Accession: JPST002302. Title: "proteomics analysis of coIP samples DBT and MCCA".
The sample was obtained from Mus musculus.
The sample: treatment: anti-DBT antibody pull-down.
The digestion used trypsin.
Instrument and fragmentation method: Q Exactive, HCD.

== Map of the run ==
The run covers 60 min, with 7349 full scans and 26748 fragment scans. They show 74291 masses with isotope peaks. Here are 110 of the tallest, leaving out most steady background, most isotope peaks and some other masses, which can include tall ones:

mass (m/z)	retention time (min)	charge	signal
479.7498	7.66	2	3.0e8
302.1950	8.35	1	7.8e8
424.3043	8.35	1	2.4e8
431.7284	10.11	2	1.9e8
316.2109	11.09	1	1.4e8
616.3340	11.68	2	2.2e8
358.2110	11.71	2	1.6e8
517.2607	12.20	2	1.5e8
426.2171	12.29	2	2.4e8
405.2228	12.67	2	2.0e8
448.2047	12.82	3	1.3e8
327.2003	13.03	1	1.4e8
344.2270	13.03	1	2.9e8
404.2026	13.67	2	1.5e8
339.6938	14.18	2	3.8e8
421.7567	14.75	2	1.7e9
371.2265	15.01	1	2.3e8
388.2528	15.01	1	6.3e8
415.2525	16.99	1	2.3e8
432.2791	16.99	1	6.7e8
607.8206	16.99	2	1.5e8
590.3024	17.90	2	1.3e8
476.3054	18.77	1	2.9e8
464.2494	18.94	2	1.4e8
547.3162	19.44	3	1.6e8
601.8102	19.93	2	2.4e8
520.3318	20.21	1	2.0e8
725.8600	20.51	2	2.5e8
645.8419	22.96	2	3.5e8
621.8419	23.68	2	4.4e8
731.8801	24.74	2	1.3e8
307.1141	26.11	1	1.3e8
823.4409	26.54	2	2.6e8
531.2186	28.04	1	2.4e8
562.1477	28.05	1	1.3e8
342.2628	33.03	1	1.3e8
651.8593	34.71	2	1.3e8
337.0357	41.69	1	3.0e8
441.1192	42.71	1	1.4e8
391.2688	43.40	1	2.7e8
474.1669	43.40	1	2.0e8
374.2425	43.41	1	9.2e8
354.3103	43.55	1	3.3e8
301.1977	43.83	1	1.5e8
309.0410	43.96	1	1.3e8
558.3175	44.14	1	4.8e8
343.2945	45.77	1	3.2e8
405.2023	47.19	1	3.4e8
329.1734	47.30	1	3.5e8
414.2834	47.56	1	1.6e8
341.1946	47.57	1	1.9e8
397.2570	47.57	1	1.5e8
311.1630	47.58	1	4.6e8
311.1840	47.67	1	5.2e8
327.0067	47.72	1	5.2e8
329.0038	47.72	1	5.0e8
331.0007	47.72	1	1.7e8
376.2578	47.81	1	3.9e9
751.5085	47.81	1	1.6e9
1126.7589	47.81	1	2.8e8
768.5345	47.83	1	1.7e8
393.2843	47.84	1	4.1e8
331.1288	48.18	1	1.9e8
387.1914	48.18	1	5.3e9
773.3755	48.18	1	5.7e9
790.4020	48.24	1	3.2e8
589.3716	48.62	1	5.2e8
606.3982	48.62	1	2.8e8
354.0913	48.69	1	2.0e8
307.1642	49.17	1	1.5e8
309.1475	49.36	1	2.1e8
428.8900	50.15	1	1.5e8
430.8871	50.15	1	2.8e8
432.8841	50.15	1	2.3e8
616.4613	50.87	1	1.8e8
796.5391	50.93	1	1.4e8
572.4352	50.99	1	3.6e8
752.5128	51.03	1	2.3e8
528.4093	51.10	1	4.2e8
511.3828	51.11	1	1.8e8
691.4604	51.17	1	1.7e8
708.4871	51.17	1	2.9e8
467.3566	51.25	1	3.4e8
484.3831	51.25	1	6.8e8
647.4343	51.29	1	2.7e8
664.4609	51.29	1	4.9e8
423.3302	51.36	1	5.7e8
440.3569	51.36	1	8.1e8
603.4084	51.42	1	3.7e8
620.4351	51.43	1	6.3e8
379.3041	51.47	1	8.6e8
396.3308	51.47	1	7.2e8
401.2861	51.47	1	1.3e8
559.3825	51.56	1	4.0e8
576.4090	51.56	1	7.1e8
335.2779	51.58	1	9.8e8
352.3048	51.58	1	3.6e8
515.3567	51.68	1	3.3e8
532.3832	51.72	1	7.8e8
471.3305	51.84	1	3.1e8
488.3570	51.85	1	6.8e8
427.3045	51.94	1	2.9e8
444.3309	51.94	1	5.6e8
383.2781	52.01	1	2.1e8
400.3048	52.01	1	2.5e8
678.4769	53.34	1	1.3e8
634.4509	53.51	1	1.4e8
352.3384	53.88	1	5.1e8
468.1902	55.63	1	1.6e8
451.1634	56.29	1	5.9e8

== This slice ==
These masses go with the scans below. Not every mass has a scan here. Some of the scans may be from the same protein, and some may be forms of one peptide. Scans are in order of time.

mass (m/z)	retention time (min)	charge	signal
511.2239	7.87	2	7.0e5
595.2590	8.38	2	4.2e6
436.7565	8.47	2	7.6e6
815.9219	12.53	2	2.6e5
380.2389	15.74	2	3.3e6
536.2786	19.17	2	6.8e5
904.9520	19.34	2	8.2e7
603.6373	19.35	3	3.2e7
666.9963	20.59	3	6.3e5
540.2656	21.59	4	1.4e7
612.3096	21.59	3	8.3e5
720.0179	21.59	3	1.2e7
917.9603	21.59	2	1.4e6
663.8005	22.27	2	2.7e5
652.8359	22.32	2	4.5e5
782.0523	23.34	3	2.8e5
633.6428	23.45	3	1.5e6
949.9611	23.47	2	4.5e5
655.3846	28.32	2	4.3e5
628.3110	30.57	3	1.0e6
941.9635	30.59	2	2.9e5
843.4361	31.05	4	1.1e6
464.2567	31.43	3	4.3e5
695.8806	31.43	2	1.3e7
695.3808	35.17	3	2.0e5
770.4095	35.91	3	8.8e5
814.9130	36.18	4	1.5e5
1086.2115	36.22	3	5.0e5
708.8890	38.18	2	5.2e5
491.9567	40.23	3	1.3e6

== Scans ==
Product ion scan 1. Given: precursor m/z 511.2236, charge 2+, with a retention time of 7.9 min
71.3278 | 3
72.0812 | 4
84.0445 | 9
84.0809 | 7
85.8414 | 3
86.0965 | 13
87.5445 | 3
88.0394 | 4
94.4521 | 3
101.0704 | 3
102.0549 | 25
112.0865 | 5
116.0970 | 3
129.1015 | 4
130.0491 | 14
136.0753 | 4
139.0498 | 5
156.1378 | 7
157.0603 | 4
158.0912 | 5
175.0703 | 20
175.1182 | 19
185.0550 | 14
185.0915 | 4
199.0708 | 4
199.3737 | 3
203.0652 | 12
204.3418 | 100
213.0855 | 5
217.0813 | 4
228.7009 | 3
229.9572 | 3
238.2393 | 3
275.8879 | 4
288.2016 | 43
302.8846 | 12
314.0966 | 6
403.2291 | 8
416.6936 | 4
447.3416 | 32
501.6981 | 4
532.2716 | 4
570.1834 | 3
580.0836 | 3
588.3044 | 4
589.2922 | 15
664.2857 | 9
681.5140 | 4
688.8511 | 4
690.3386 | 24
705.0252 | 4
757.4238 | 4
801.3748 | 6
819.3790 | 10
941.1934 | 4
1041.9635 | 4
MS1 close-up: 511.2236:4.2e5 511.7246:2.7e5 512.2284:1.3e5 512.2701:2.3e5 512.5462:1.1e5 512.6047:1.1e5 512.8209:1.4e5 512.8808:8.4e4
Putative peptide: DSETGEN[Deamidated]IR
ID confidence: very strong
From: Stress-70 protein, mitochondrial (Hspa9, P38647)
Interpreted peaks: 288.2016 is y(2) | 102.0549 is E immonium | 690.3386 is y(6) | 175.0703 is a(2) | 175.1182 is y(1) | 589.2922 is y(5) | 185.0550 is b(2)-18 | 86.0965 is L/I immonium | 203.0652 is b(2) | 819.3790 is y(7) | 84.0445 is E-18 immonium | 403.2291 is y(3) | 801.3748 is y(7)-18 | 314.0966 is b(3)-18 | 112.0865 is R-17 immonium | 158.0912 is y(1)-17 | 88.0394 is a(1) | 532.2716 is y(4)

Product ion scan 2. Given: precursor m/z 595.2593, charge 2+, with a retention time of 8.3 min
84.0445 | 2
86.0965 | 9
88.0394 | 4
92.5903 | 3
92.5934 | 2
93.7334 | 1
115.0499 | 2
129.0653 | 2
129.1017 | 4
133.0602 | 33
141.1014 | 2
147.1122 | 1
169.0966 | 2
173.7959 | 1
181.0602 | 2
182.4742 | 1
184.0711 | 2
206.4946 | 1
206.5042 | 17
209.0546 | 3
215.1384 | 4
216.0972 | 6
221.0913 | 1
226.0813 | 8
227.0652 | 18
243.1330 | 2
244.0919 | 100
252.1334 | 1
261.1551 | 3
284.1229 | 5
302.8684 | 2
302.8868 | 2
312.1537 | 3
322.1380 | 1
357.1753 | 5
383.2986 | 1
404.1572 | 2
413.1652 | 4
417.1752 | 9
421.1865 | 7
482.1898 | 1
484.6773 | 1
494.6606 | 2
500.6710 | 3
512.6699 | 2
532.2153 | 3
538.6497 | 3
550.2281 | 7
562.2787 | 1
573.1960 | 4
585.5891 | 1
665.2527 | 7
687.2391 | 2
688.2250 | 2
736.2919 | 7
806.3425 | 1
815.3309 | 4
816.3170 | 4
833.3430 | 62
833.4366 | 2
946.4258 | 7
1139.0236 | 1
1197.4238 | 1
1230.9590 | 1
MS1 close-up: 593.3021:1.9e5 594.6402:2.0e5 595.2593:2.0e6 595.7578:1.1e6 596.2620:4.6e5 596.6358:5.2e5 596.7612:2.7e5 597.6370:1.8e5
Putative peptide: DQLPADEC[Carbamidomethyl]NK
ID confidence: very strong
From: Stress-70 protein, mitochondrial (Hspa9, P38647)
Interpreted peaks: 244.0919 is b(2) | 833.3430 is y(7) | 227.0652 is b(2)-17 | 417.1752 is y(7)^2 | 86.0965 is L/I immonium | 226.0813 is b(2)-18 | 665.2527 is y(5) | 421.1865 is y(3) | 946.4258 is y(8) | 736.2919 is y(6) | 550.2281 is y(4) | 216.0972 is a(2) | 357.1753 is b(3) | 284.1229 is internal PAD | 413.1652 is internal PADE | 129.1017 is y(1)-18 | 816.3170 is y(7)-17 | 573.1960 is internal PADEC[Carbamidomethyl] | 815.3309 is y(7)-18 | 88.0394 is a(1) | 261.1551 is y(2) | 532.2153 is y(4)-18 | 404.1572 is y(3)-17 | 169.0966 is internal PA | 141.1014 is internal PA-28 | 84.0445 is E-18 immonium | 687.2391 is internal PADEC[Carbamidomethyl]N | 147.1122 is y(1)

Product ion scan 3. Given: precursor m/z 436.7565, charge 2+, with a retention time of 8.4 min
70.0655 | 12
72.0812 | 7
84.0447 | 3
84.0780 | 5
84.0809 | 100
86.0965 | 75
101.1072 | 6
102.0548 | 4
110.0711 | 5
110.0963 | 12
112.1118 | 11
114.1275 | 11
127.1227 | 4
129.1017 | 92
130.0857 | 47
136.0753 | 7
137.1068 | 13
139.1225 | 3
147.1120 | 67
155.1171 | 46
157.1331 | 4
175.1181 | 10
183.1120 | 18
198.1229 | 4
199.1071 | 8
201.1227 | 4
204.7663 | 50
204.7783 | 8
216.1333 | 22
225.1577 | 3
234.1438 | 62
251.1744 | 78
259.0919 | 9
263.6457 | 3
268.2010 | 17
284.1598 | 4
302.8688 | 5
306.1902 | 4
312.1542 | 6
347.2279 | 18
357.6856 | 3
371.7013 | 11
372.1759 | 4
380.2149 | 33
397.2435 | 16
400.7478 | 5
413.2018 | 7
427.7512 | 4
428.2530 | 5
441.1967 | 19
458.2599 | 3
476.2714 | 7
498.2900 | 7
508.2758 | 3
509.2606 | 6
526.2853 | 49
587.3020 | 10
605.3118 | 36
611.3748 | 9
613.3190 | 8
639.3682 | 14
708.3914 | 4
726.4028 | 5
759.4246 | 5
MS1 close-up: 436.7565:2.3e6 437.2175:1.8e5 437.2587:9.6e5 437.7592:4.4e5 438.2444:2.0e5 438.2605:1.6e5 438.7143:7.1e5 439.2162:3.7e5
Putative peptide: [Delta:H(2)C(2)]-LKEEISK
ID confidence: strong
From: Stress-70 protein, mitochondrial (Hspa9, P38647)
Interpreted peaks: 84.0809 is K-17 immonium | 129.1017 is y(1)-18 | 251.1744 is b(2)-17 | 86.0965 is L/I immonium | 147.1120 is y(1) | 234.1438 is y(2) | 526.2853 is b(4) | 130.0857 is y(1)-17 | 605.3118 is y(5) | 380.2149 is b(3)-17 | 216.1333 is y(2)-18 | 183.1120 is internal IS-18 | 347.2279 is y(3) | 268.2010 is b(2) | 397.2435 is b(3) | 639.3682 is b(5) | 112.1118 is a(1) | 587.3020 is y(5)-18 | 611.3748 is a(5) | 259.0919 is internal EE | 476.2714 is y(4) | 498.2900 is a(4) | 509.2606 is b(4)-17 | 101.1072 is K immonium | 726.4028 is b(6) | 428.2530 is p-18^2 isotope | 427.7512 is p-18^2 | 201.1227 is internal IS | 102.0548 is E immonium | 708.3914 is b(6)-18 | 372.1759 is internal EEI | 458.2599 is y(4)-18 | 508.2758 is b(4)-18 | 84.0447 is E-18 immonium | 263.6457 is b(4)^2

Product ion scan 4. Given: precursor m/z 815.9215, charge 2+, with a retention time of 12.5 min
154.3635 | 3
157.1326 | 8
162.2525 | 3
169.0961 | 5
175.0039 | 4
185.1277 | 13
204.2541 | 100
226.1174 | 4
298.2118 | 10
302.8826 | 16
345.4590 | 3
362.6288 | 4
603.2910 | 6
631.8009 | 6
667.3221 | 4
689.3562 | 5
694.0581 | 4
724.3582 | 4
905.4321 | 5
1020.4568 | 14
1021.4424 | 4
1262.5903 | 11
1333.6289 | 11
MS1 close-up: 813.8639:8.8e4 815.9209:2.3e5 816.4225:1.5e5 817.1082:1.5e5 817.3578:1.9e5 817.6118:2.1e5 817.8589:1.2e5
Putative peptide: ALLAGK[Carbamidomethyl]DSETGENIR
ID confidence: moderate
From: Stress-70 protein, mitochondrial (Hspa9, P38647), if the peptide is right
Interpreted peaks: 1020.4568 is y(9) | 185.1277 is b(2) | 1333.6289 is y(12) | 1262.5903 is y(11) | 298.2118 is b(3) | 157.1326 is a(2) | 631.8009 is y(11)^2 | 603.2910 is y(10)^2 | 689.3562 is y(6) | 905.4321 is y(8) | 667.3221 is y(12)^2

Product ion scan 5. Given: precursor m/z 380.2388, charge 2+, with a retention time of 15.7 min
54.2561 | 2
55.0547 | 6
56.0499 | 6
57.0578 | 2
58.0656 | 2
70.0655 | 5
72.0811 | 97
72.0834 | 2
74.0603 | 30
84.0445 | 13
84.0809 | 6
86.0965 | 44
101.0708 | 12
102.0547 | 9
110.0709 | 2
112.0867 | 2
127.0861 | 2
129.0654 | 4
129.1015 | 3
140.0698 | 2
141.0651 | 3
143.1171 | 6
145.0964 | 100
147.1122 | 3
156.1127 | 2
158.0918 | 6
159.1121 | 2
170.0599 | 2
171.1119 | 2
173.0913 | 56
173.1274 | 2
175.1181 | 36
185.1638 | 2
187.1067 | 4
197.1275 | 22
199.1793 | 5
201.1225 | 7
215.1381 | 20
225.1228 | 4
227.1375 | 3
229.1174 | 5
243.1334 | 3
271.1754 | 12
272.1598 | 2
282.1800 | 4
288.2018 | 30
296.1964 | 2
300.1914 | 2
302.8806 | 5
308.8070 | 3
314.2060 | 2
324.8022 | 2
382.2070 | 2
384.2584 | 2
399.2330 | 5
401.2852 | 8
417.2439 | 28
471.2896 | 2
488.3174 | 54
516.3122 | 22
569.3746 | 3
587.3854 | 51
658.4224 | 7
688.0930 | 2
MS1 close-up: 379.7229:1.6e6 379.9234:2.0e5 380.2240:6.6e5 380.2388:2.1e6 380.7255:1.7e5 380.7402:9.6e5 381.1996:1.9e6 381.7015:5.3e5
Putative peptide: TAVSLLR
ID confidence: very strong
From: Plakophilin-2 (Pkp2, Q9CQ73)
Interpreted peaks: 145.0964 is a(2) | 72.0811 is V immonium | 173.0913 is b(2) | 488.3174 is y(4) | 587.3854 is y(5) | 86.0965 is L/I immonium | 175.1181 is y(1) | 288.2018 is y(2) | 74.0603 is a(1) | 271.1754 is y(2)-17 | 401.2852 is y(3) | 201.1225 is internal SL | 658.4224 is y(6) | 158.0918 is y(1)-17 | 143.1171 is internal AV-28 | 282.1800 is internal VSL-18 | 187.1067 is internal VS | 569.3746 is y(5)-18 | 384.2584 is y(3)-17 | 159.1121 is internal VS-28 | 112.0867 is R-17 immonium | 171.1119 is internal AV | 300.1914 is internal VSL | 272.1598 is b(3) | 173.1274 is internal SL-28 | 471.2896 is y(4)-17 | 314.2060 is internal SLL | 296.1964 is internal SLL-18

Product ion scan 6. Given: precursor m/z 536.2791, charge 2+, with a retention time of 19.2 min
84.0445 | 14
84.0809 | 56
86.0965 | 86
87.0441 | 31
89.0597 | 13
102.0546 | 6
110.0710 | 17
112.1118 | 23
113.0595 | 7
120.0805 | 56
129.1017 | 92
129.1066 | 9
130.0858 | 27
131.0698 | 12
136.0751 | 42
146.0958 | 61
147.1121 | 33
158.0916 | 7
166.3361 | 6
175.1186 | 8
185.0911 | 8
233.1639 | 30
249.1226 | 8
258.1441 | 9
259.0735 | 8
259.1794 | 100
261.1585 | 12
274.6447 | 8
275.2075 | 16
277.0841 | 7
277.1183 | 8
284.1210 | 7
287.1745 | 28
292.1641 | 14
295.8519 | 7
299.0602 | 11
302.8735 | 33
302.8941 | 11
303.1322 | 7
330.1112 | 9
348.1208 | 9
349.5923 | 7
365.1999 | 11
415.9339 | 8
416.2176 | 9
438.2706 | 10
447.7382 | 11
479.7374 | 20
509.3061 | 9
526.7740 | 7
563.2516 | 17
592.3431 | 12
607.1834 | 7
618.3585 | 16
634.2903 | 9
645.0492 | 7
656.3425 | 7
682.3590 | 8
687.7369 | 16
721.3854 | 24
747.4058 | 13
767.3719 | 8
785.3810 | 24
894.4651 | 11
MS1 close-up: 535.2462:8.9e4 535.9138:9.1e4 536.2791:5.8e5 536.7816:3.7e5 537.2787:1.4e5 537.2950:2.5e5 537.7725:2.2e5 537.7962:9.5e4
Putative peptide: [Delta:H(2)C(2)]-LFEM[Oxidation]AYKK
ID confidence: moderate
From: Stress-70 protein, mitochondrial (Hspa9, P38647), if the peptide is right
Interpreted peaks: 259.1794 is a(2) | 129.1017 is y(1)-18 | 86.0965 is L/I immonium | 120.0805 is F immonium | 84.0809 is K-17 immonium | 136.0751 is Y immonium | 147.1121 is y(1) | 287.1745 is b(2) | 130.0858 is y(1)-17 | 721.3854 is y(6)-64 | 785.3810 is y(6) | 112.1118 is a(1) | 563.2516 is b(4) | 275.2075 is y(2) | 292.1641 is internal YK | 84.0445 is E-18 immonium | 592.3431 is y(5)-64 | 438.2706 is y(3) | 348.1208 is internal EM[Oxidation]A | 509.3061 is y(4) | 634.2903 is b(5) | 416.2176 is b(3) | 330.1112 is internal EM[Oxidation]A-18 | 277.1183 is internal FE | 259.0735 is internal EM[Oxidation]-18 | 249.1226 is internal FE-28 | 767.3719 is y(6)-18 | 656.3425 is y(5) | 277.0841 is internal EM[Oxidation] | 102.0546 is E immonium

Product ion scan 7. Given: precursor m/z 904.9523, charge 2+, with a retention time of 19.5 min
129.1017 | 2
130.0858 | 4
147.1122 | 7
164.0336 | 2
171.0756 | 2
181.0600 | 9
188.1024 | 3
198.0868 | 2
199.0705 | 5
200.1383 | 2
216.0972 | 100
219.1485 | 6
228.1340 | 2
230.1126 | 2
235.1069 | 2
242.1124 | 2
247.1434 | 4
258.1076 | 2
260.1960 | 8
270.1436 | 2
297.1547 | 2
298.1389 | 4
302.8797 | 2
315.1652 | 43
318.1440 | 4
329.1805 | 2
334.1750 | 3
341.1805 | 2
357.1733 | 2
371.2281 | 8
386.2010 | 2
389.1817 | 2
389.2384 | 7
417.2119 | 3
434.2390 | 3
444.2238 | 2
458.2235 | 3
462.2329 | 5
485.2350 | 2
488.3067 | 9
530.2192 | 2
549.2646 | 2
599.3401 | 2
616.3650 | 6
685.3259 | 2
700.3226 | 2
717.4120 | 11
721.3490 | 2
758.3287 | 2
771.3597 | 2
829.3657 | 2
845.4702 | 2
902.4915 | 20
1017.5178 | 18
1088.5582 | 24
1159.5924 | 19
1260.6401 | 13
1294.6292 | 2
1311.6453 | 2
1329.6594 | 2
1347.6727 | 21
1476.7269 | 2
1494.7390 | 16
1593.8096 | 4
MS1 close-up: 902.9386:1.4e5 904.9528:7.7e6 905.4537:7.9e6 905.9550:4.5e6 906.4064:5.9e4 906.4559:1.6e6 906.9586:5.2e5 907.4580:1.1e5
Putative peptide: SQVFSTAADGQTQVEIK
ID confidence: very strong
From: Stress-70 protein, mitochondrial (Hspa9, P38647)
Interpreted peaks: 216.0972 is b(2) | 315.1652 is b(3) | 1088.5582 is y(10) | 1347.6727 is y(13) | 902.4915 is y(8) | 1159.5924 is y(11) | 1017.5178 is y(9) | 1494.7390 is y(14) | 1260.6401 is y(12) | 717.4120 is y(6) | 488.3067 is y(4) | 371.2281 is y(3)-18 | 260.1960 is y(2) | 389.2384 is y(3) | 147.1122 is y(1) | 616.3650 is y(5) | 219.1485 is internal VF-28 | 462.2329 is b(4) | 199.0705 is b(2)-17 | 247.1434 is internal VF | 1593.8096 is y(15) | 130.0858 is y(1)-17 | 298.1389 is b(3)-17 | 434.2390 is a(4) | 458.2235 is internal TQVE | 188.1024 is a(2) | 334.1750 is internal VFS | 129.1017 is y(1)-18 | 297.1547 is b(3)-18 | 1329.6594 is y(13)-18 | 845.4702 is y(7) | 230.1126 is internal QT | 549.2646 is b(5) | 1476.7269 is y(14)-18 | 599.3401 is y(5)-17 | 198.0868 is b(2)-18 | 357.1733 is internal QVE | 235.1069 is internal FS | 721.3490 is b(7) | 228.1340 is internal QV | 329.1805 is internal TQV | 258.1076 is internal AAD | 200.1383 is internal QV-28 | 444.2238 is b(4)-18

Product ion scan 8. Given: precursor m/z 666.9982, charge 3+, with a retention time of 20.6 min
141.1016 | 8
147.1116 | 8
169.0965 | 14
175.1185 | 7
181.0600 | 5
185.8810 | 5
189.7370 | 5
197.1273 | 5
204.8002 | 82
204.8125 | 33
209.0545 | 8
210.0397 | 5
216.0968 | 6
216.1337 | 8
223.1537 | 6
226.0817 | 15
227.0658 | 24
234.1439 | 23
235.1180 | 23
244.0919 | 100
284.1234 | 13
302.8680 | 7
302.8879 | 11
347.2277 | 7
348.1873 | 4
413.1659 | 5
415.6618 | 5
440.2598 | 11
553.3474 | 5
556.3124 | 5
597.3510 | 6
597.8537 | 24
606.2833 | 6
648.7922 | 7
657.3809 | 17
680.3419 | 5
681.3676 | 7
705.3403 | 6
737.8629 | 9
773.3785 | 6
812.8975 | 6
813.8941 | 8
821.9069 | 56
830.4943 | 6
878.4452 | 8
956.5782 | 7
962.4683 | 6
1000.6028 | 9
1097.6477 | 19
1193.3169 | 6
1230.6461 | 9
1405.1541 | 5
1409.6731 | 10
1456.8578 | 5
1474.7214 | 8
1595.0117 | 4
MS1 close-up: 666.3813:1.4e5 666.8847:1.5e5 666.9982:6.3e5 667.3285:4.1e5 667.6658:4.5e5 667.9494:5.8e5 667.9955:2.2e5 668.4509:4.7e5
Putative peptide: DQLPADEC[Carbamidomethyl]NKLKE[Dehydrated]EISK
ID confidence: weak
Runners-up: DQLPADEC[Carbamidomethyl]NKLKEE[Dehydrated]ISK (weak)
From: Stress-70 protein, mitochondrial (Hspa9, P38647)
Interpreted peaks for the leading candidate: 244.0919 is b(2) | 821.9069 is y(14)^2 | 227.0658 is b(2)-17 | 234.1439 is y(2) | 226.0817 is b(2)-18 | 169.0965 is internal PA | 284.1234 is internal PAD | 737.8629 is y(12)^2 | 1230.6461 is y(10) | 216.1337 is y(2)-18 | 1474.7214 is y(12) | 147.1116 is y(1) | 141.1016 is internal PA-28 | 878.4452 is y(15)^2 | 347.2277 is y(3) | 956.5782 is y(8) | 216.0968 is a(2) | 773.3785 is y(13)^2 | 812.8975 is y(14)-18^2 | 413.1659 is internal PADE | 680.3419 is y(11)^2

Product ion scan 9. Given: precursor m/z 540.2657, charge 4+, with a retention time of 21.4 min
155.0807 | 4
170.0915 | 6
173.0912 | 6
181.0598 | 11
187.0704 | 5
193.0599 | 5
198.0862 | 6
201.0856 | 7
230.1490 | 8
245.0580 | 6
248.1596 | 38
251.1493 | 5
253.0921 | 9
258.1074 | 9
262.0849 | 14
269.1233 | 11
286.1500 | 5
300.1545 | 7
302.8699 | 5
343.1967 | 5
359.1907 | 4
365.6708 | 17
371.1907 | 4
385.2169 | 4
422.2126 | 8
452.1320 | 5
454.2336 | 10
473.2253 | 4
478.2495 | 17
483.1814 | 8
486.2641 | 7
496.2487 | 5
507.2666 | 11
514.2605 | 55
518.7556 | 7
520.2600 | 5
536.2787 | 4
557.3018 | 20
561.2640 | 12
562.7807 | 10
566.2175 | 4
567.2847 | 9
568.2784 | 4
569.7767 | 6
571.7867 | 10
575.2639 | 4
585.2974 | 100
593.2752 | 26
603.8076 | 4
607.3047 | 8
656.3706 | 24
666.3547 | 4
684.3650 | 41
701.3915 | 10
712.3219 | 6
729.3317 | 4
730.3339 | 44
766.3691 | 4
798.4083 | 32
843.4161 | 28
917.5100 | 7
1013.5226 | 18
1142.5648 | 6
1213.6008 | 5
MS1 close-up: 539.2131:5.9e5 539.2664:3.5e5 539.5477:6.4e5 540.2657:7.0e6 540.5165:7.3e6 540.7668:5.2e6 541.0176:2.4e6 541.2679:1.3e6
Putative peptide: ERVEAVNM[Oxidation]AEGIIHDTETK
ID confidence: very strong
From: Stress-70 protein, mitochondrial (Hspa9, P38647)
Interpreted peaks: 585.2974 is b(5) | 514.2605 is b(4) | 730.3339 is y(6) | 684.3650 is b(6) | 248.1596 is y(2) | 798.4083 is b(7) | 843.4161 is y(7) | 593.2752 is y(5) | 656.3706 is a(6) | 557.3018 is a(5) | 1013.5226 is y(9) | 365.6708 is y(6)^2 | 478.2495 is y(4) | 262.0849 is internal NM[Oxidation] | 507.2666 is y(9)^2 | 269.1233 is b(2)-17 | 562.7807 is y(10)-18^2 | 571.7867 is y(10)^2 | 258.1074 is internal AEG | 567.2847 is b(5)-18 | 253.0921 is internal HD | 607.3047 is y(11)^2 | 483.1814 is internal HDTE | 230.1490 is y(2)-18 | 422.2126 is y(7)^2 | 201.0856 is internal EA | 300.1545 is internal VEA | 486.2641 is a(4) | 173.0912 is internal EA-28 | 1142.5648 is y(10) | 712.3219 is y(6)-18 | 187.0704 is internal EG | 286.1500 is b(2) | 1213.6008 is y(11) | 496.2487 is b(4)-18 | 251.1493 is internal IH | 371.1907 is internal AEGI | 473.2253 is b(8)^2 | 666.3547 is b(6)-18 | 575.2639 is y(5)-18 | 385.2169 is b(3) | 359.1907 is y(3)-18 | 729.3317 is y(13)-17^2

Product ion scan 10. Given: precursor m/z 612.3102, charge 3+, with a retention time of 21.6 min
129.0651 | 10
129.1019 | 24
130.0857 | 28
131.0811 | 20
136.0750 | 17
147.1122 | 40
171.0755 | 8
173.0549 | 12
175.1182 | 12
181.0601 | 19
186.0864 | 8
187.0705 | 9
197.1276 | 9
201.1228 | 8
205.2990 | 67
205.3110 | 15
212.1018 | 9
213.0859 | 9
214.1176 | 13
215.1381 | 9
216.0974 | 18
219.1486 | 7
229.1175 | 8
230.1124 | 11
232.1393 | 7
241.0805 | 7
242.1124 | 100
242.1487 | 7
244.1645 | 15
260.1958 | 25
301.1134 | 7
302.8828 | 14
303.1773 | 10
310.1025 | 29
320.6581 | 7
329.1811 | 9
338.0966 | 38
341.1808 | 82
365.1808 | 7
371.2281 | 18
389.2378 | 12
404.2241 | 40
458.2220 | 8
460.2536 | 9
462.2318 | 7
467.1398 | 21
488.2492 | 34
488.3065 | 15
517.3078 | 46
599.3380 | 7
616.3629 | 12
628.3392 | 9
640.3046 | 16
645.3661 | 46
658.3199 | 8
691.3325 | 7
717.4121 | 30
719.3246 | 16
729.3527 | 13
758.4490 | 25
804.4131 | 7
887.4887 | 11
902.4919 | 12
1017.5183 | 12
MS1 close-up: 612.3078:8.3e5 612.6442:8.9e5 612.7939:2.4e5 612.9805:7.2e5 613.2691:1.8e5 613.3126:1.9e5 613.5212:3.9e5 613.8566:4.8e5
Relative to scan 7, the neutral mass is about 26.02 Da heavier. Shared peaks include that scan's y(1), y(2), y(3), y(4), y(5), y(6), y(8) and y(9). Shifted by that mass: scan 7's b(2) to 242.1124, b(3) to 341.1808, b(4) to 488.2492.
Putative peptide: [Delta:H(2)C(2)]-SQVFSTAADGQTQVEIK
ID confidence: strong
From: Stress-70 protein, mitochondrial (Hspa9, P38647)
Interpreted peaks: 242.1124 is b(2) | 341.1808 is b(3) | 147.1122 is y(1) | 488.2492 is b(4) | 717.4121 is y(6) | 130.0857 is y(1)-17 | 260.1958 is y(2) | 129.1019 is y(1)-18 | 371.2281 is y(3)-18 | 488.3065 is y(4) | 214.1176 is a(2) | 729.3527 is b(7)-18 | 1017.5183 is y(9) | 902.4919 is y(8) | 616.3629 is y(5) | 389.2378 is y(3) | 460.2536 is a(4) | 329.1811 is internal TQV | 658.3199 is b(6)-18 | 458.2220 is internal TQVE | 301.1134 is internal DGQ | 462.2318 is internal QVFS | 599.3380 is y(5)-17

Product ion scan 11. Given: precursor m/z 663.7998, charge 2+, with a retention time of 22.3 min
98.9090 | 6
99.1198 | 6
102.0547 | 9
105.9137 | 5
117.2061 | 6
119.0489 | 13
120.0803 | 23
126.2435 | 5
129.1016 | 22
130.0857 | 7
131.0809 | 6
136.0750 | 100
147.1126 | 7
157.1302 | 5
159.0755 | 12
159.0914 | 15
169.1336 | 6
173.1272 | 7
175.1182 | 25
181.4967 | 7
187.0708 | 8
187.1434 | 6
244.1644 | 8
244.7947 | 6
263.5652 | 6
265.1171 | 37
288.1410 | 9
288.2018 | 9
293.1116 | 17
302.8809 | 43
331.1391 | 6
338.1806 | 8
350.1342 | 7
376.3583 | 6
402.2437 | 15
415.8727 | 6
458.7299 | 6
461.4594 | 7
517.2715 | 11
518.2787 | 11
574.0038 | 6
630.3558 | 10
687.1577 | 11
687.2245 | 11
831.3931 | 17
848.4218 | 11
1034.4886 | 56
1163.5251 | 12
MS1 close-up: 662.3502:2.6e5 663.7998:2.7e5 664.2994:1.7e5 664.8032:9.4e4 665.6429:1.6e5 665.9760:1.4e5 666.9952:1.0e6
Putative peptide: YEGEW[Dioxidation]LDNLR
ID confidence: strong
From: Junctophilin-2 (Jph2, Q9ET78)
Interpreted peaks: 136.0750 is Y immonium | 1034.4886 is y(8) | 265.1171 is a(2) | 175.1182 is y(1) | 293.1116 is b(2) | 831.3931 is y(6)-17 | 159.0914 is W immonium | 402.2437 is y(3) | 1163.5251 is y(9) | 159.0755 is internal EG-28 | 848.4218 is y(6) | 517.2715 is y(4) | 630.3558 is y(5) | 102.0547 is E immonium | 288.2018 is y(2) | 187.0708 is internal EG | 350.1342 is b(3)

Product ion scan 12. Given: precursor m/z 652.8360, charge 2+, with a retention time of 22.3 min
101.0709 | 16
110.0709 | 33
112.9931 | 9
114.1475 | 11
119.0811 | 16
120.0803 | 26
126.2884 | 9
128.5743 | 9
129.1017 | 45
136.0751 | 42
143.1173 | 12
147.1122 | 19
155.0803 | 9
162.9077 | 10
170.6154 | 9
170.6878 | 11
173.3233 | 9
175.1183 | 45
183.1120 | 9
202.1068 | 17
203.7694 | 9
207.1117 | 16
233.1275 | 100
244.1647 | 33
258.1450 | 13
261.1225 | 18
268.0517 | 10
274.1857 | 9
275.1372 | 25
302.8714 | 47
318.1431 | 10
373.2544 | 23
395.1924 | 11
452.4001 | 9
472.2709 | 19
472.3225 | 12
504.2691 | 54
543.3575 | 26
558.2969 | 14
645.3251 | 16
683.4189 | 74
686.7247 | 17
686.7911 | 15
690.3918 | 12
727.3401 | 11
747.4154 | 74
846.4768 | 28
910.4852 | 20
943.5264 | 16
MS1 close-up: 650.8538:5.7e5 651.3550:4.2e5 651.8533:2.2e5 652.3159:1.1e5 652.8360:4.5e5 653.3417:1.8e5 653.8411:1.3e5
Putative peptide: [Gln->pyro-Glu]-QSVPYGM[Oxidation]AVVVR
ID confidence: very strong
From: Junctophilin-2 (Jph2, Q9ET78)
Interpreted peaks: 683.4189 is y(7)-64 | 747.4154 is y(7) | 504.2691 is y(9)^2 | 175.1183 is y(1) | 136.0751 is Y immonium | 846.4768 is y(8)-64 | 543.3575 is y(5) | 373.2544 is y(3) | 910.4852 is y(8) | 472.2709 is y(9)-64^2 | 943.5264 is y(9)-64 | 101.0709 is Q immonium | 472.3225 is y(4) | 690.3918 is y(6) | 395.1924 is b(4) | 318.1431 is internal PYG | 274.1857 is y(2)

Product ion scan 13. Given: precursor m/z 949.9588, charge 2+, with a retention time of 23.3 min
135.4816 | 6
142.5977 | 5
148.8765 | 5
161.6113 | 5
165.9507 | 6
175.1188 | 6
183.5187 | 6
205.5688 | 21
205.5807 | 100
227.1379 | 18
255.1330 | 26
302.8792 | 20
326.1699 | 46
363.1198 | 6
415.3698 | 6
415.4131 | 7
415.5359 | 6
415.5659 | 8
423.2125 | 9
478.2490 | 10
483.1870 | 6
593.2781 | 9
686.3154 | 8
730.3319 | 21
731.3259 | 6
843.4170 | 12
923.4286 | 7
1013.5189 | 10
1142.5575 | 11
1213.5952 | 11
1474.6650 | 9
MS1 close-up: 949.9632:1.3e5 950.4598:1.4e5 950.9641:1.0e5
Relative to scan 9, this peptide measures about 259.13 Da lighter. Shared peaks include that scan's y(4), y(5), y(6), y(7), y(9), y(10) and y(11). Moved by the same mass: scan 9's b(4) to 255.1330 (b(2) here), b(5) to 326.1699 (b(3) here).
Putative peptide: [Delta:H(2)C(2)]-VEAVNM[Oxidation]AEGIIHDTETK
ID confidence: strong
From: Stress-70 protein, mitochondrial (Hspa9, P38647)
Interpreted peaks: 326.1699 is b(3) | 255.1330 is b(2) | 730.3319 is y(6) | 227.1379 is a(2) | 843.4170 is y(7) | 1142.5575 is y(10) | 1213.5952 is y(11) | 478.2490 is y(4) | 1013.5189 is y(9) | 1474.6650 is y(13) | 593.2781 is y(5) | 686.3154 is b(6)

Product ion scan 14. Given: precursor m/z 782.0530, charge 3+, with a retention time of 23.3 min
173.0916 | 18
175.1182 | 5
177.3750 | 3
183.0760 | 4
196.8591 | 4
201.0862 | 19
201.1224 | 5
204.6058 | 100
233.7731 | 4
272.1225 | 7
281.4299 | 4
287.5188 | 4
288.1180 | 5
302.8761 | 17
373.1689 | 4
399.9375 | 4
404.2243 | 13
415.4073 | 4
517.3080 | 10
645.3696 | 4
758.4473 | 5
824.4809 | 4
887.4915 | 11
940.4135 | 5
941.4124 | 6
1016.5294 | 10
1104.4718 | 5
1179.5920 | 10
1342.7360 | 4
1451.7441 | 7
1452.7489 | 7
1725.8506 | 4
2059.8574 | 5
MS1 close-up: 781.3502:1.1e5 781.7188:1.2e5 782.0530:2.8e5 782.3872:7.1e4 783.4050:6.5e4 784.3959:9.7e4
Putative peptide: AEAETMYQIKYEELQT[Formyl]LAGK
ID confidence: very weak
From: Keratin, type II cytoskeletal 8 (Krt8, P11679) (or a close relative), if the peptide is right
Interpreted peaks: 201.0862 is b(2) | 173.0916 is a(2) | 887.4915 is y(8) | 517.3080 is y(5) | 1179.5920 is y(10) | 1016.5294 is y(9) | 272.1225 is b(3) | 758.4473 is y(7) | 183.0760 is b(2)-18

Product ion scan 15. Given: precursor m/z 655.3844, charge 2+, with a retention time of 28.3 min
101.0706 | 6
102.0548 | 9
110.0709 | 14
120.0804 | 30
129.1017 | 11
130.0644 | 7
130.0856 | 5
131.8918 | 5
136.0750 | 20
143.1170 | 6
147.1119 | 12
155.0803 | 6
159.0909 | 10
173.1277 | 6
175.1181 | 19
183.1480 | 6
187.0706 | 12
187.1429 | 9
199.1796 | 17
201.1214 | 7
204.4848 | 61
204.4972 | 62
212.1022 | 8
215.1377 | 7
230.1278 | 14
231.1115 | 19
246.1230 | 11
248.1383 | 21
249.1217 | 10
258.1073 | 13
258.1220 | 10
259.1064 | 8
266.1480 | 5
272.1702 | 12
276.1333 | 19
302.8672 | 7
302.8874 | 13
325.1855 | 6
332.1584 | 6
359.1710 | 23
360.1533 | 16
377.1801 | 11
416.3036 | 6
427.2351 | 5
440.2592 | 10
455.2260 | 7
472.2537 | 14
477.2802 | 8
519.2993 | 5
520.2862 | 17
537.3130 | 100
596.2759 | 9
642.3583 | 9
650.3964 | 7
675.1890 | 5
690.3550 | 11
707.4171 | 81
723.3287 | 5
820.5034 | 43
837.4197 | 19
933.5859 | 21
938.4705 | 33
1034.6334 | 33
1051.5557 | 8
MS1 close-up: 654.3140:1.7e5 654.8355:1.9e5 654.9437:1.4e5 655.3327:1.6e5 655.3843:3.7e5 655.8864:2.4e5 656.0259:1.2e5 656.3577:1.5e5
Putative peptide: QFTLIGIPPAPR
ID confidence: very strong
From: Stress-70 protein, mitochondrial (Hspa9, P38647)
Interpreted peaks: 537.3130 is y(5) | 707.4171 is y(7) | 820.5034 is y(8) | 1034.6334 is y(10) | 120.0804 is F immonium | 359.1710 is b(3)-18 | 248.1383 is a(2) | 933.5859 is y(9) | 231.1115 is internal FT-18 | 276.1333 is b(2) | 175.1181 is y(1) | 520.2862 is y(5)-17 | 360.1533 is b(3)-17 | 472.2537 is b(4)-18 | 272.1702 is y(2) | 377.1801 is b(3) | 440.2592 is y(4) | 258.1220 is b(2)-18 | 249.1217 is internal FT | 187.1429 is internal TL-28 | 642.3583 is b(6)-18 | 259.1064 is b(2)-17 | 215.1377 is internal TL | 650.3964 is y(6) | 101.0706 is a(1) | 266.1480 is internal PPA

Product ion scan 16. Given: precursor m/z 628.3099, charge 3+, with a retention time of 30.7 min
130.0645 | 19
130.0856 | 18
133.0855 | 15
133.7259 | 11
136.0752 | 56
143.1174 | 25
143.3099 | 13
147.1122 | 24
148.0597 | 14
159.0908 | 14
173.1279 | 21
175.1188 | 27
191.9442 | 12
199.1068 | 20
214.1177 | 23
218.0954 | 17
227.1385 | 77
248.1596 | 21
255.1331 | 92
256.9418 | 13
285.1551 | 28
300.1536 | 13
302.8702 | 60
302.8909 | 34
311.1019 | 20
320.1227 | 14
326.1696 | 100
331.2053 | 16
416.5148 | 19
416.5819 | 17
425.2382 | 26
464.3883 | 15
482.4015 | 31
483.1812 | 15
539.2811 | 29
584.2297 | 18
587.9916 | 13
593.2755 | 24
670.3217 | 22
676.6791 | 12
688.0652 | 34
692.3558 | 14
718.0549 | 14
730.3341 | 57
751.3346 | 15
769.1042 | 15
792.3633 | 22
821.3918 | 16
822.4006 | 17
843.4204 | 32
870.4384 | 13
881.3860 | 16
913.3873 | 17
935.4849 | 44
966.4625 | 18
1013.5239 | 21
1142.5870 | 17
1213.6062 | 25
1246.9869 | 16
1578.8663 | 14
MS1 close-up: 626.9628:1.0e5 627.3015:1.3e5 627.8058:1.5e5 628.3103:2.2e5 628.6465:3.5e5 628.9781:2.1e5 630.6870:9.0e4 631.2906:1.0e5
Against scan 13, the neutral mass is about 16.00 Da lighter. Shared peaks include that scan's b(2), b(3), y(5), y(6), y(7), y(9) and y(11). Moved by the same mass: scan 13's b(6) to 670.3217.
Putative peptide: [Delta:H(2)C(2)]-VEAVNMAEGIIHDTETK
ID confidence: strong
From: Stress-70 protein, mitochondrial (Hspa9, P38647)
Interpreted peaks: 326.1696 is b(3) | 255.1331 is b(2) | 227.1385 is a(2) | 730.3341 is y(6) | 843.4204 is y(7) | 539.2811 is b(5) | 285.1551 is internal AVN | 425.2382 is b(4) | 1213.6062 is y(11) | 593.2755 is y(5) | 147.1122 is y(1) | 670.3217 is b(6) | 248.1596 is y(2) | 1013.5239 is y(9) | 130.0856 is y(1)-17 | 483.1812 is internal HDTE | 300.1536 is internal EAV

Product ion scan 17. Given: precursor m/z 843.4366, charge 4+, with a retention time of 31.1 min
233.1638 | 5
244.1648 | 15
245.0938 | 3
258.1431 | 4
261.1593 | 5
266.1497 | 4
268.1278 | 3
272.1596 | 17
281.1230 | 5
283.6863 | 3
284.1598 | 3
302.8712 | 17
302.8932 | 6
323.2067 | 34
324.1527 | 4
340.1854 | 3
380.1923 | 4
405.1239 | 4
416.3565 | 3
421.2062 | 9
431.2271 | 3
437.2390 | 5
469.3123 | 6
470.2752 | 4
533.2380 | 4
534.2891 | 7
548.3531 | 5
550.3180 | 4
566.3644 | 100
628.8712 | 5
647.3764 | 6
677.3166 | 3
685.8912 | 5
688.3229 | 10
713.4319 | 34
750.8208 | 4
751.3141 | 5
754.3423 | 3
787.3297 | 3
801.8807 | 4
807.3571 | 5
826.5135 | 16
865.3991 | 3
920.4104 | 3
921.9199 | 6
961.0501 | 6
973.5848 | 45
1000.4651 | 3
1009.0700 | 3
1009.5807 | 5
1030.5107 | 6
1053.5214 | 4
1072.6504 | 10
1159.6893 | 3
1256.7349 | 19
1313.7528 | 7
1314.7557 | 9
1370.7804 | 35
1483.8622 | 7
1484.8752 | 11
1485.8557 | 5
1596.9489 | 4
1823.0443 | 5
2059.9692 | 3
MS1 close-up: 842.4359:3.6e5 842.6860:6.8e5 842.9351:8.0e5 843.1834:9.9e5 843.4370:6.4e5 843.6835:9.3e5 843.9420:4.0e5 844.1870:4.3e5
Putative peptide: YDKLTVPDDM[Oxidation]AANC[Carbamidomethyl]IYLNIPSKGHVLLHR as its M+1 isotope
ID confidence: very weak
From: N(G),N(G)-dimethylarginine dimethylaminohydrolase 1 (Ddah1, Q9CWS0), if the peptide is right
Interpreted peaks: 1370.7804 is y(12) | 1256.7349 is y(11) | 1484.8752 is y(13) isotope | 1483.8622 is y(13) | 261.1593 is y(4)-17^2 | 628.8712 is y(11)^2 | 685.8912 is y(12)^2

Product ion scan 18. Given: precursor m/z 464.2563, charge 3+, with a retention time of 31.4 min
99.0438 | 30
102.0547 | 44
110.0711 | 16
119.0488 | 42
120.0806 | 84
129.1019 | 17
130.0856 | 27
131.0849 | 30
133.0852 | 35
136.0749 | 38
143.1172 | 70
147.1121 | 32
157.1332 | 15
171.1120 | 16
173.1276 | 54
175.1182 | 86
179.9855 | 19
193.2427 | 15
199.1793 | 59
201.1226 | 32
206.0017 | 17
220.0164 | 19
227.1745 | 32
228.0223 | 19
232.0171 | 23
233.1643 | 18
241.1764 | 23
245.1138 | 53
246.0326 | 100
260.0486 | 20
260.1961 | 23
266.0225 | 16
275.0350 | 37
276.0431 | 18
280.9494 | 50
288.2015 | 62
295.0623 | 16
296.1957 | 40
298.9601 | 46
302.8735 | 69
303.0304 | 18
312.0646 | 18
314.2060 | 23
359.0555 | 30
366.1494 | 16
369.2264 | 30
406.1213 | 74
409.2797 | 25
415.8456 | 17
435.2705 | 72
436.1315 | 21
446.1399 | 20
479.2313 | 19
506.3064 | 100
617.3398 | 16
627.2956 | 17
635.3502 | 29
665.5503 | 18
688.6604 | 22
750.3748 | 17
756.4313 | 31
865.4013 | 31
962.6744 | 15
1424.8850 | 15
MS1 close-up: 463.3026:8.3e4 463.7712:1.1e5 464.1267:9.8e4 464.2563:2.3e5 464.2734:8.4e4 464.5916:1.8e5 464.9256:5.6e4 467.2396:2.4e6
Putative peptide: LLSLVDDEAFIR
ID confidence: very strong
From: Glycogen phosphorylase, brain form (Pygb, Q8CI94)
Interpreted peaks: 506.3064 is y(4) | 175.1182 is y(1) | 120.0806 is F immonium | 435.2705 is y(3) | 288.2015 is y(2) | 199.1793 is a(2) | 102.0547 is E immonium | 296.1957 is b(3)-18 | 227.1745 is b(2) | 865.4013 is y(7) | 635.3502 is y(5) | 409.2797 is b(4)-18 | 314.2060 is b(3) | 750.3748 is y(6) | 617.3398 is y(5)-18

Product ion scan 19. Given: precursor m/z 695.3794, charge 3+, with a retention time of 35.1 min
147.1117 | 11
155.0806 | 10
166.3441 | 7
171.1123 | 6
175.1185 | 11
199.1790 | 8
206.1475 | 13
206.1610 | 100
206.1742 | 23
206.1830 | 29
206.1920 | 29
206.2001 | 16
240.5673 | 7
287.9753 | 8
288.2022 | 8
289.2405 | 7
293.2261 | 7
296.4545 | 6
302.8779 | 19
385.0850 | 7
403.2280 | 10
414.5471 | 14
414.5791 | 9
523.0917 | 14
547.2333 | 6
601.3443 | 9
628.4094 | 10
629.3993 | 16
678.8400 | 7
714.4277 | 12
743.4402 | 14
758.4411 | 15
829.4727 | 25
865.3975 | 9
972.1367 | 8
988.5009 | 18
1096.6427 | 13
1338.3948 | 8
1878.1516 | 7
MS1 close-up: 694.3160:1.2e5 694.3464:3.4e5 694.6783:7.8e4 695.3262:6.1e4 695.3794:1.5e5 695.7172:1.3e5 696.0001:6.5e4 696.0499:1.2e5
Putative peptide: RW[Dioxidation]LLLC[Carbamidomethyl]NPGLAEIIVER
ID confidence: strong
From: Glycogen phosphorylase, brain form (Pygb, Q8CI94)
Interpreted peaks: 829.4727 is y(7) | 988.5009 is b(7) | 629.3993 is y(5) | 758.4411 is y(6) | 1096.6427 is y(10) | 714.4277 is b(5) | 175.1185 is y(1) | 403.2280 is y(3) | 601.3443 is b(4)

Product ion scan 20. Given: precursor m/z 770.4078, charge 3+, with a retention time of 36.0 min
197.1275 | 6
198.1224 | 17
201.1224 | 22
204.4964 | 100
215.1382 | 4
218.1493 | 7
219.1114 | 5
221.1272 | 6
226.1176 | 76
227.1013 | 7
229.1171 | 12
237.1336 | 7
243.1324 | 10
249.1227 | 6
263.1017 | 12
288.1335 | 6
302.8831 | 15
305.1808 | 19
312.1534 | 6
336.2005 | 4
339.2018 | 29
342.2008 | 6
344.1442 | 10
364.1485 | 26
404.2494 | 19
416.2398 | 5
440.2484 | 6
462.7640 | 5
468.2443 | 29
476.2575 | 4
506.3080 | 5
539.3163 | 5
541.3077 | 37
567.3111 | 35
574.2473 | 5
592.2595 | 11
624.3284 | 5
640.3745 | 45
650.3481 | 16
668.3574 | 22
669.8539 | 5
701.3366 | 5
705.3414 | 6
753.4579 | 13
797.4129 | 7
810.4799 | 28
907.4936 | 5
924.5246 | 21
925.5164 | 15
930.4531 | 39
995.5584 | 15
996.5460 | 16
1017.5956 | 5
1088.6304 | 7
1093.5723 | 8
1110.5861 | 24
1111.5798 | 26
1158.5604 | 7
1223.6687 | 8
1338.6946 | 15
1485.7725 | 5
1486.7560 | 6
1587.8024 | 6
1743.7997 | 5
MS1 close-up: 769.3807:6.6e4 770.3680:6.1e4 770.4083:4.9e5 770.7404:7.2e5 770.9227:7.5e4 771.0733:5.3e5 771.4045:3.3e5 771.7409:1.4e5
Putative peptide: GVPQIEVTFDIDANGIVHVSAK
ID confidence: very strong
From: Stress-70 protein, mitochondrial (Hspa9, P38647)
Interpreted peaks: 640.3745 is y(6) | 541.3077 is y(5) | 567.3111 is internal PQIEV | 339.2018 is internal PQI | 468.2443 is internal PQIE | 810.4799 is y(8) | 1111.5798 is y(11) isotope | 364.1485 is internal TFD | 1110.5861 is y(11) | 668.3574 is internal PQIEVT | 201.1224 is y(2)-17 | 924.5246 is y(9) | 404.2494 is y(4) | 305.1808 is y(3) | 995.5584 is y(10) | 1338.6946 is y(13) | 753.4579 is y(7) | 344.1442 is internal DID | 1223.6687 is y(12) | 218.1493 is y(2) | 342.2008 is internal IEV | 462.7640 is y(9)^2 | 1485.7725 is y(14) | 624.3284 is b(6) | 907.4936 is y(9)-17 | 669.8539 is y(13)^2 | 336.2005 is internal VHV

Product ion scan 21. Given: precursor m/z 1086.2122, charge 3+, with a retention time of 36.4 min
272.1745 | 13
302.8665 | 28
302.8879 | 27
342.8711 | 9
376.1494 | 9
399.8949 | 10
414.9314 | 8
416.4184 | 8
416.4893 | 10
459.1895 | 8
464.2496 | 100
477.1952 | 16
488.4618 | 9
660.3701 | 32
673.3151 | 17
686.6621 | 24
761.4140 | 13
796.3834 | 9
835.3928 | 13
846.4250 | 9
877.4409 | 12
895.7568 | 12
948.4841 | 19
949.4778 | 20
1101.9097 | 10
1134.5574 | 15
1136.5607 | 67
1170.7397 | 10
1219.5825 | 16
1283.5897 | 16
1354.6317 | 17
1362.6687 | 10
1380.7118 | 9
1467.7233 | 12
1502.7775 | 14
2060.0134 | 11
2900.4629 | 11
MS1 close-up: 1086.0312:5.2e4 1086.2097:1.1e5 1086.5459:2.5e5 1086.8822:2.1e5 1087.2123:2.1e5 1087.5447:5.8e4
Putative peptide: VEHTPDGVLWLDTQVVLAM[Oxidation]PYDTPVPGYK
ID confidence: strong
From: Glycogen phosphorylase, brain form (Pygb, Q8CI94)
Interpreted peaks: 464.2496 is y(4) | 1136.5607 is y(10) | 660.3701 is y(6) | 948.4841 is b(9) | 673.3151 is internal PYDTPV | 1354.6317 is y(12) | 477.1952 is internal PYDT | 1283.5897 is y(11) | 1134.5574 is b(10) | 1502.7775 is y(14)-64 | 761.4140 is y(7) | 835.3928 is b(8) | 1467.7233 is y(13) | 1362.6687 is b(12) | 376.1494 is internal PYD | 796.3834 is b(14)^2

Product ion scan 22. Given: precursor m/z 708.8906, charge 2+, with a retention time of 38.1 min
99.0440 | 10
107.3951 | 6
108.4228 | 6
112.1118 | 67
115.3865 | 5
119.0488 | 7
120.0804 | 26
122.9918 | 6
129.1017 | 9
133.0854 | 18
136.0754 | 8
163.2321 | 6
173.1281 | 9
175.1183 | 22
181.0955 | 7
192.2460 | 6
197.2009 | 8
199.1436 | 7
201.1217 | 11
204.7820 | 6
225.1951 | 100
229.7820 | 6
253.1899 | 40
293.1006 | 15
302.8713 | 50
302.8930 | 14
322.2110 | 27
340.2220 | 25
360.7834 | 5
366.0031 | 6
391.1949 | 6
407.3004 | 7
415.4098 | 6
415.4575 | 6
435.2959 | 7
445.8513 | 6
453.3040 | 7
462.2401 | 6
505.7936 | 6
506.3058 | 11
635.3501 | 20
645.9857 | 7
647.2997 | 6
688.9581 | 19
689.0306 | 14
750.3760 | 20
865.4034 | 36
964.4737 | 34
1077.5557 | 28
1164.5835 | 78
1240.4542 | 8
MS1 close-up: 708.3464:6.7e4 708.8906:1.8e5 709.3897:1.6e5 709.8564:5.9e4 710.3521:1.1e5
Compared with scan 18, this peptide measures about 26.02 Da heavier. Recurring here: that scan's y(1), y(4), y(5), y(6) and y(7). Moved by the same mass: that scan's b(2) to 253.1899, b(3) to 340.2220.
Putative peptide: [Delta:H(2)C(2)]-LLSLVDDEAFIR
ID confidence: moderate
From: Glycogen phosphorylase, brain form (Pygb, Q8CI94), if the peptide is right
Interpreted peaks: 225.1951 is a(2) | 1164.5835 is y(10) | 112.1118 is a(1) | 253.1899 is b(2) | 865.4034 is y(7) | 964.4737 is y(8) | 1077.5557 is y(9) | 322.2110 is b(3)-18 | 120.0804 is F immonium | 340.2220 is b(3) | 175.1183 is y(1) | 750.3760 is y(6) | 635.3501 is y(5) | 506.3058 is y(4) | 201.1217 is internal LS | 173.1281 is internal LS-28 | 435.2959 is b(4)-18 | 453.3040 is b(4)

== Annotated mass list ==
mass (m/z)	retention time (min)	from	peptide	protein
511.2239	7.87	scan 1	DSETGEN[Deamidated]IR	Hspa9
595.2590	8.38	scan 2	DQLPADEC[Carbamidomethyl]NK	Hspa9
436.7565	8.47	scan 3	[Delta:H(2)C(2)]-LKEEISK	Hspa9
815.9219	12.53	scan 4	ALLAGK[Carbamidomethyl]DSETGENIR (uncertain)	Hspa9, if the peptide is right
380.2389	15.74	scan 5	TAVSLLR	Pkp2
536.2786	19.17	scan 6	[Delta:H(2)C(2)]-LFEM[Oxidation]AYKK (uncertain)	Hspa9, if the peptide is right
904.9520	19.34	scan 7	SQVFSTAADGQTQVEIK	Hspa9
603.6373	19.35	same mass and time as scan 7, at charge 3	SQVFSTAADGQTQVEIK	Hspa9
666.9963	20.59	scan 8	DQLPADEC[Carbamidomethyl]NKLKE[Dehydrated]EISK (site uncertain)	Hspa9
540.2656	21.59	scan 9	ERVEAVNM[Oxidation]AEGIIHDTETK	Hspa9
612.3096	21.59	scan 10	[Delta:H(2)C(2)]-SQVFSTAADGQTQVEIK	Hspa9
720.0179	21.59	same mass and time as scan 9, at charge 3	ERVEAVNM[Oxidation]AEGIIHDTETK	Hspa9
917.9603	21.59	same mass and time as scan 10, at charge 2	[Delta:H(2)C(2)]-SQVFSTAADGQTQVEIK	Hspa9
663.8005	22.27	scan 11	YEGEW[Dioxidation]LDNLR	Jph2
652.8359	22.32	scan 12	[Gln->pyro-Glu]-QSVPYGM[Oxidation]AVVVR	Jph2
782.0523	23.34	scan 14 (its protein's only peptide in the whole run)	AEAETMYQIKYEELQT[Formyl]LAGK (only a guess)	Krt8 (or a close relative), if the peptide is right (rests on one peptide)
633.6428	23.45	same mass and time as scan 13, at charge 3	[Delta:H(2)C(2)]-VEAVNM[Oxidation]AEGIIHDTETK	Hspa9
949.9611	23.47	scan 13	[Delta:H(2)C(2)]-VEAVNM[Oxidation]AEGIIHDTETK	Hspa9
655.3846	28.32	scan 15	QFTLIGIPPAPR	Hspa9
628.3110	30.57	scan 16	[Delta:H(2)C(2)]-VEAVNMAEGIIHDTETK	Hspa9
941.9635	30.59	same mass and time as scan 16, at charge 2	[Delta:H(2)C(2)]-VEAVNMAEGIIHDTETK	Hspa9
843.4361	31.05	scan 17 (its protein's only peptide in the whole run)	YDKLTVPDDM[Oxidation]AANC[Carbamidomethyl]IYLNIPSKGHVLLHR as its M+1 isotope (only a guess)	Ddah1, if the peptide is right (rests on one peptide)
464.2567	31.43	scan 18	LLSLVDDEAFIR	Pygb
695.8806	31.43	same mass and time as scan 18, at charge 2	LLSLVDDEAFIR	Pygb
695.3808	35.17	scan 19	RW[Dioxidation]LLLC[Carbamidomethyl]NPGLAEIIVER	Pygb
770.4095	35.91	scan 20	GVPQIEVTFDIDANGIVHVSAK	Hspa9
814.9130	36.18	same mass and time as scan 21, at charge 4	VEHTPDGVLWLDTQVVLAM[Oxidation]PYDTPVPGYK	Pygb
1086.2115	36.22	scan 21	VEHTPDGVLWLDTQVVLAM[Oxidation]PYDTPVPGYK	Pygb
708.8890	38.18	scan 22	[Delta:H(2)C(2)]-LLSLVDDEAFIR (uncertain)	Pygb, if the peptide is right
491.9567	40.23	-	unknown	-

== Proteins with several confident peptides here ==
- Scans 1, 2, 3, 7, 8, 9, 10, 13, 15, 16 and 20: 9 peptides of Stress-70 protein, mitochondrial (Hspa9, P38647). These scans cover residues 469-485, 502-535, 577-595, 601-617 and 626-634 of its 679 residues. Scans 4 and 6 may belong here too.
- Scans 11 and 12: 2 peptides of Junctophilin-2 (Jph2, Q9ET78). These scans cover residues 145-156 and 308-317 of its 696 residues.
- Scans 18, 19 and 21: 3 peptides of Glycogen phosphorylase, brain form (Pygb, Q8CI94). These scans cover residues 207-235, 491-507 and 522-533 of its 843 residues. Scan 22 may belong here too.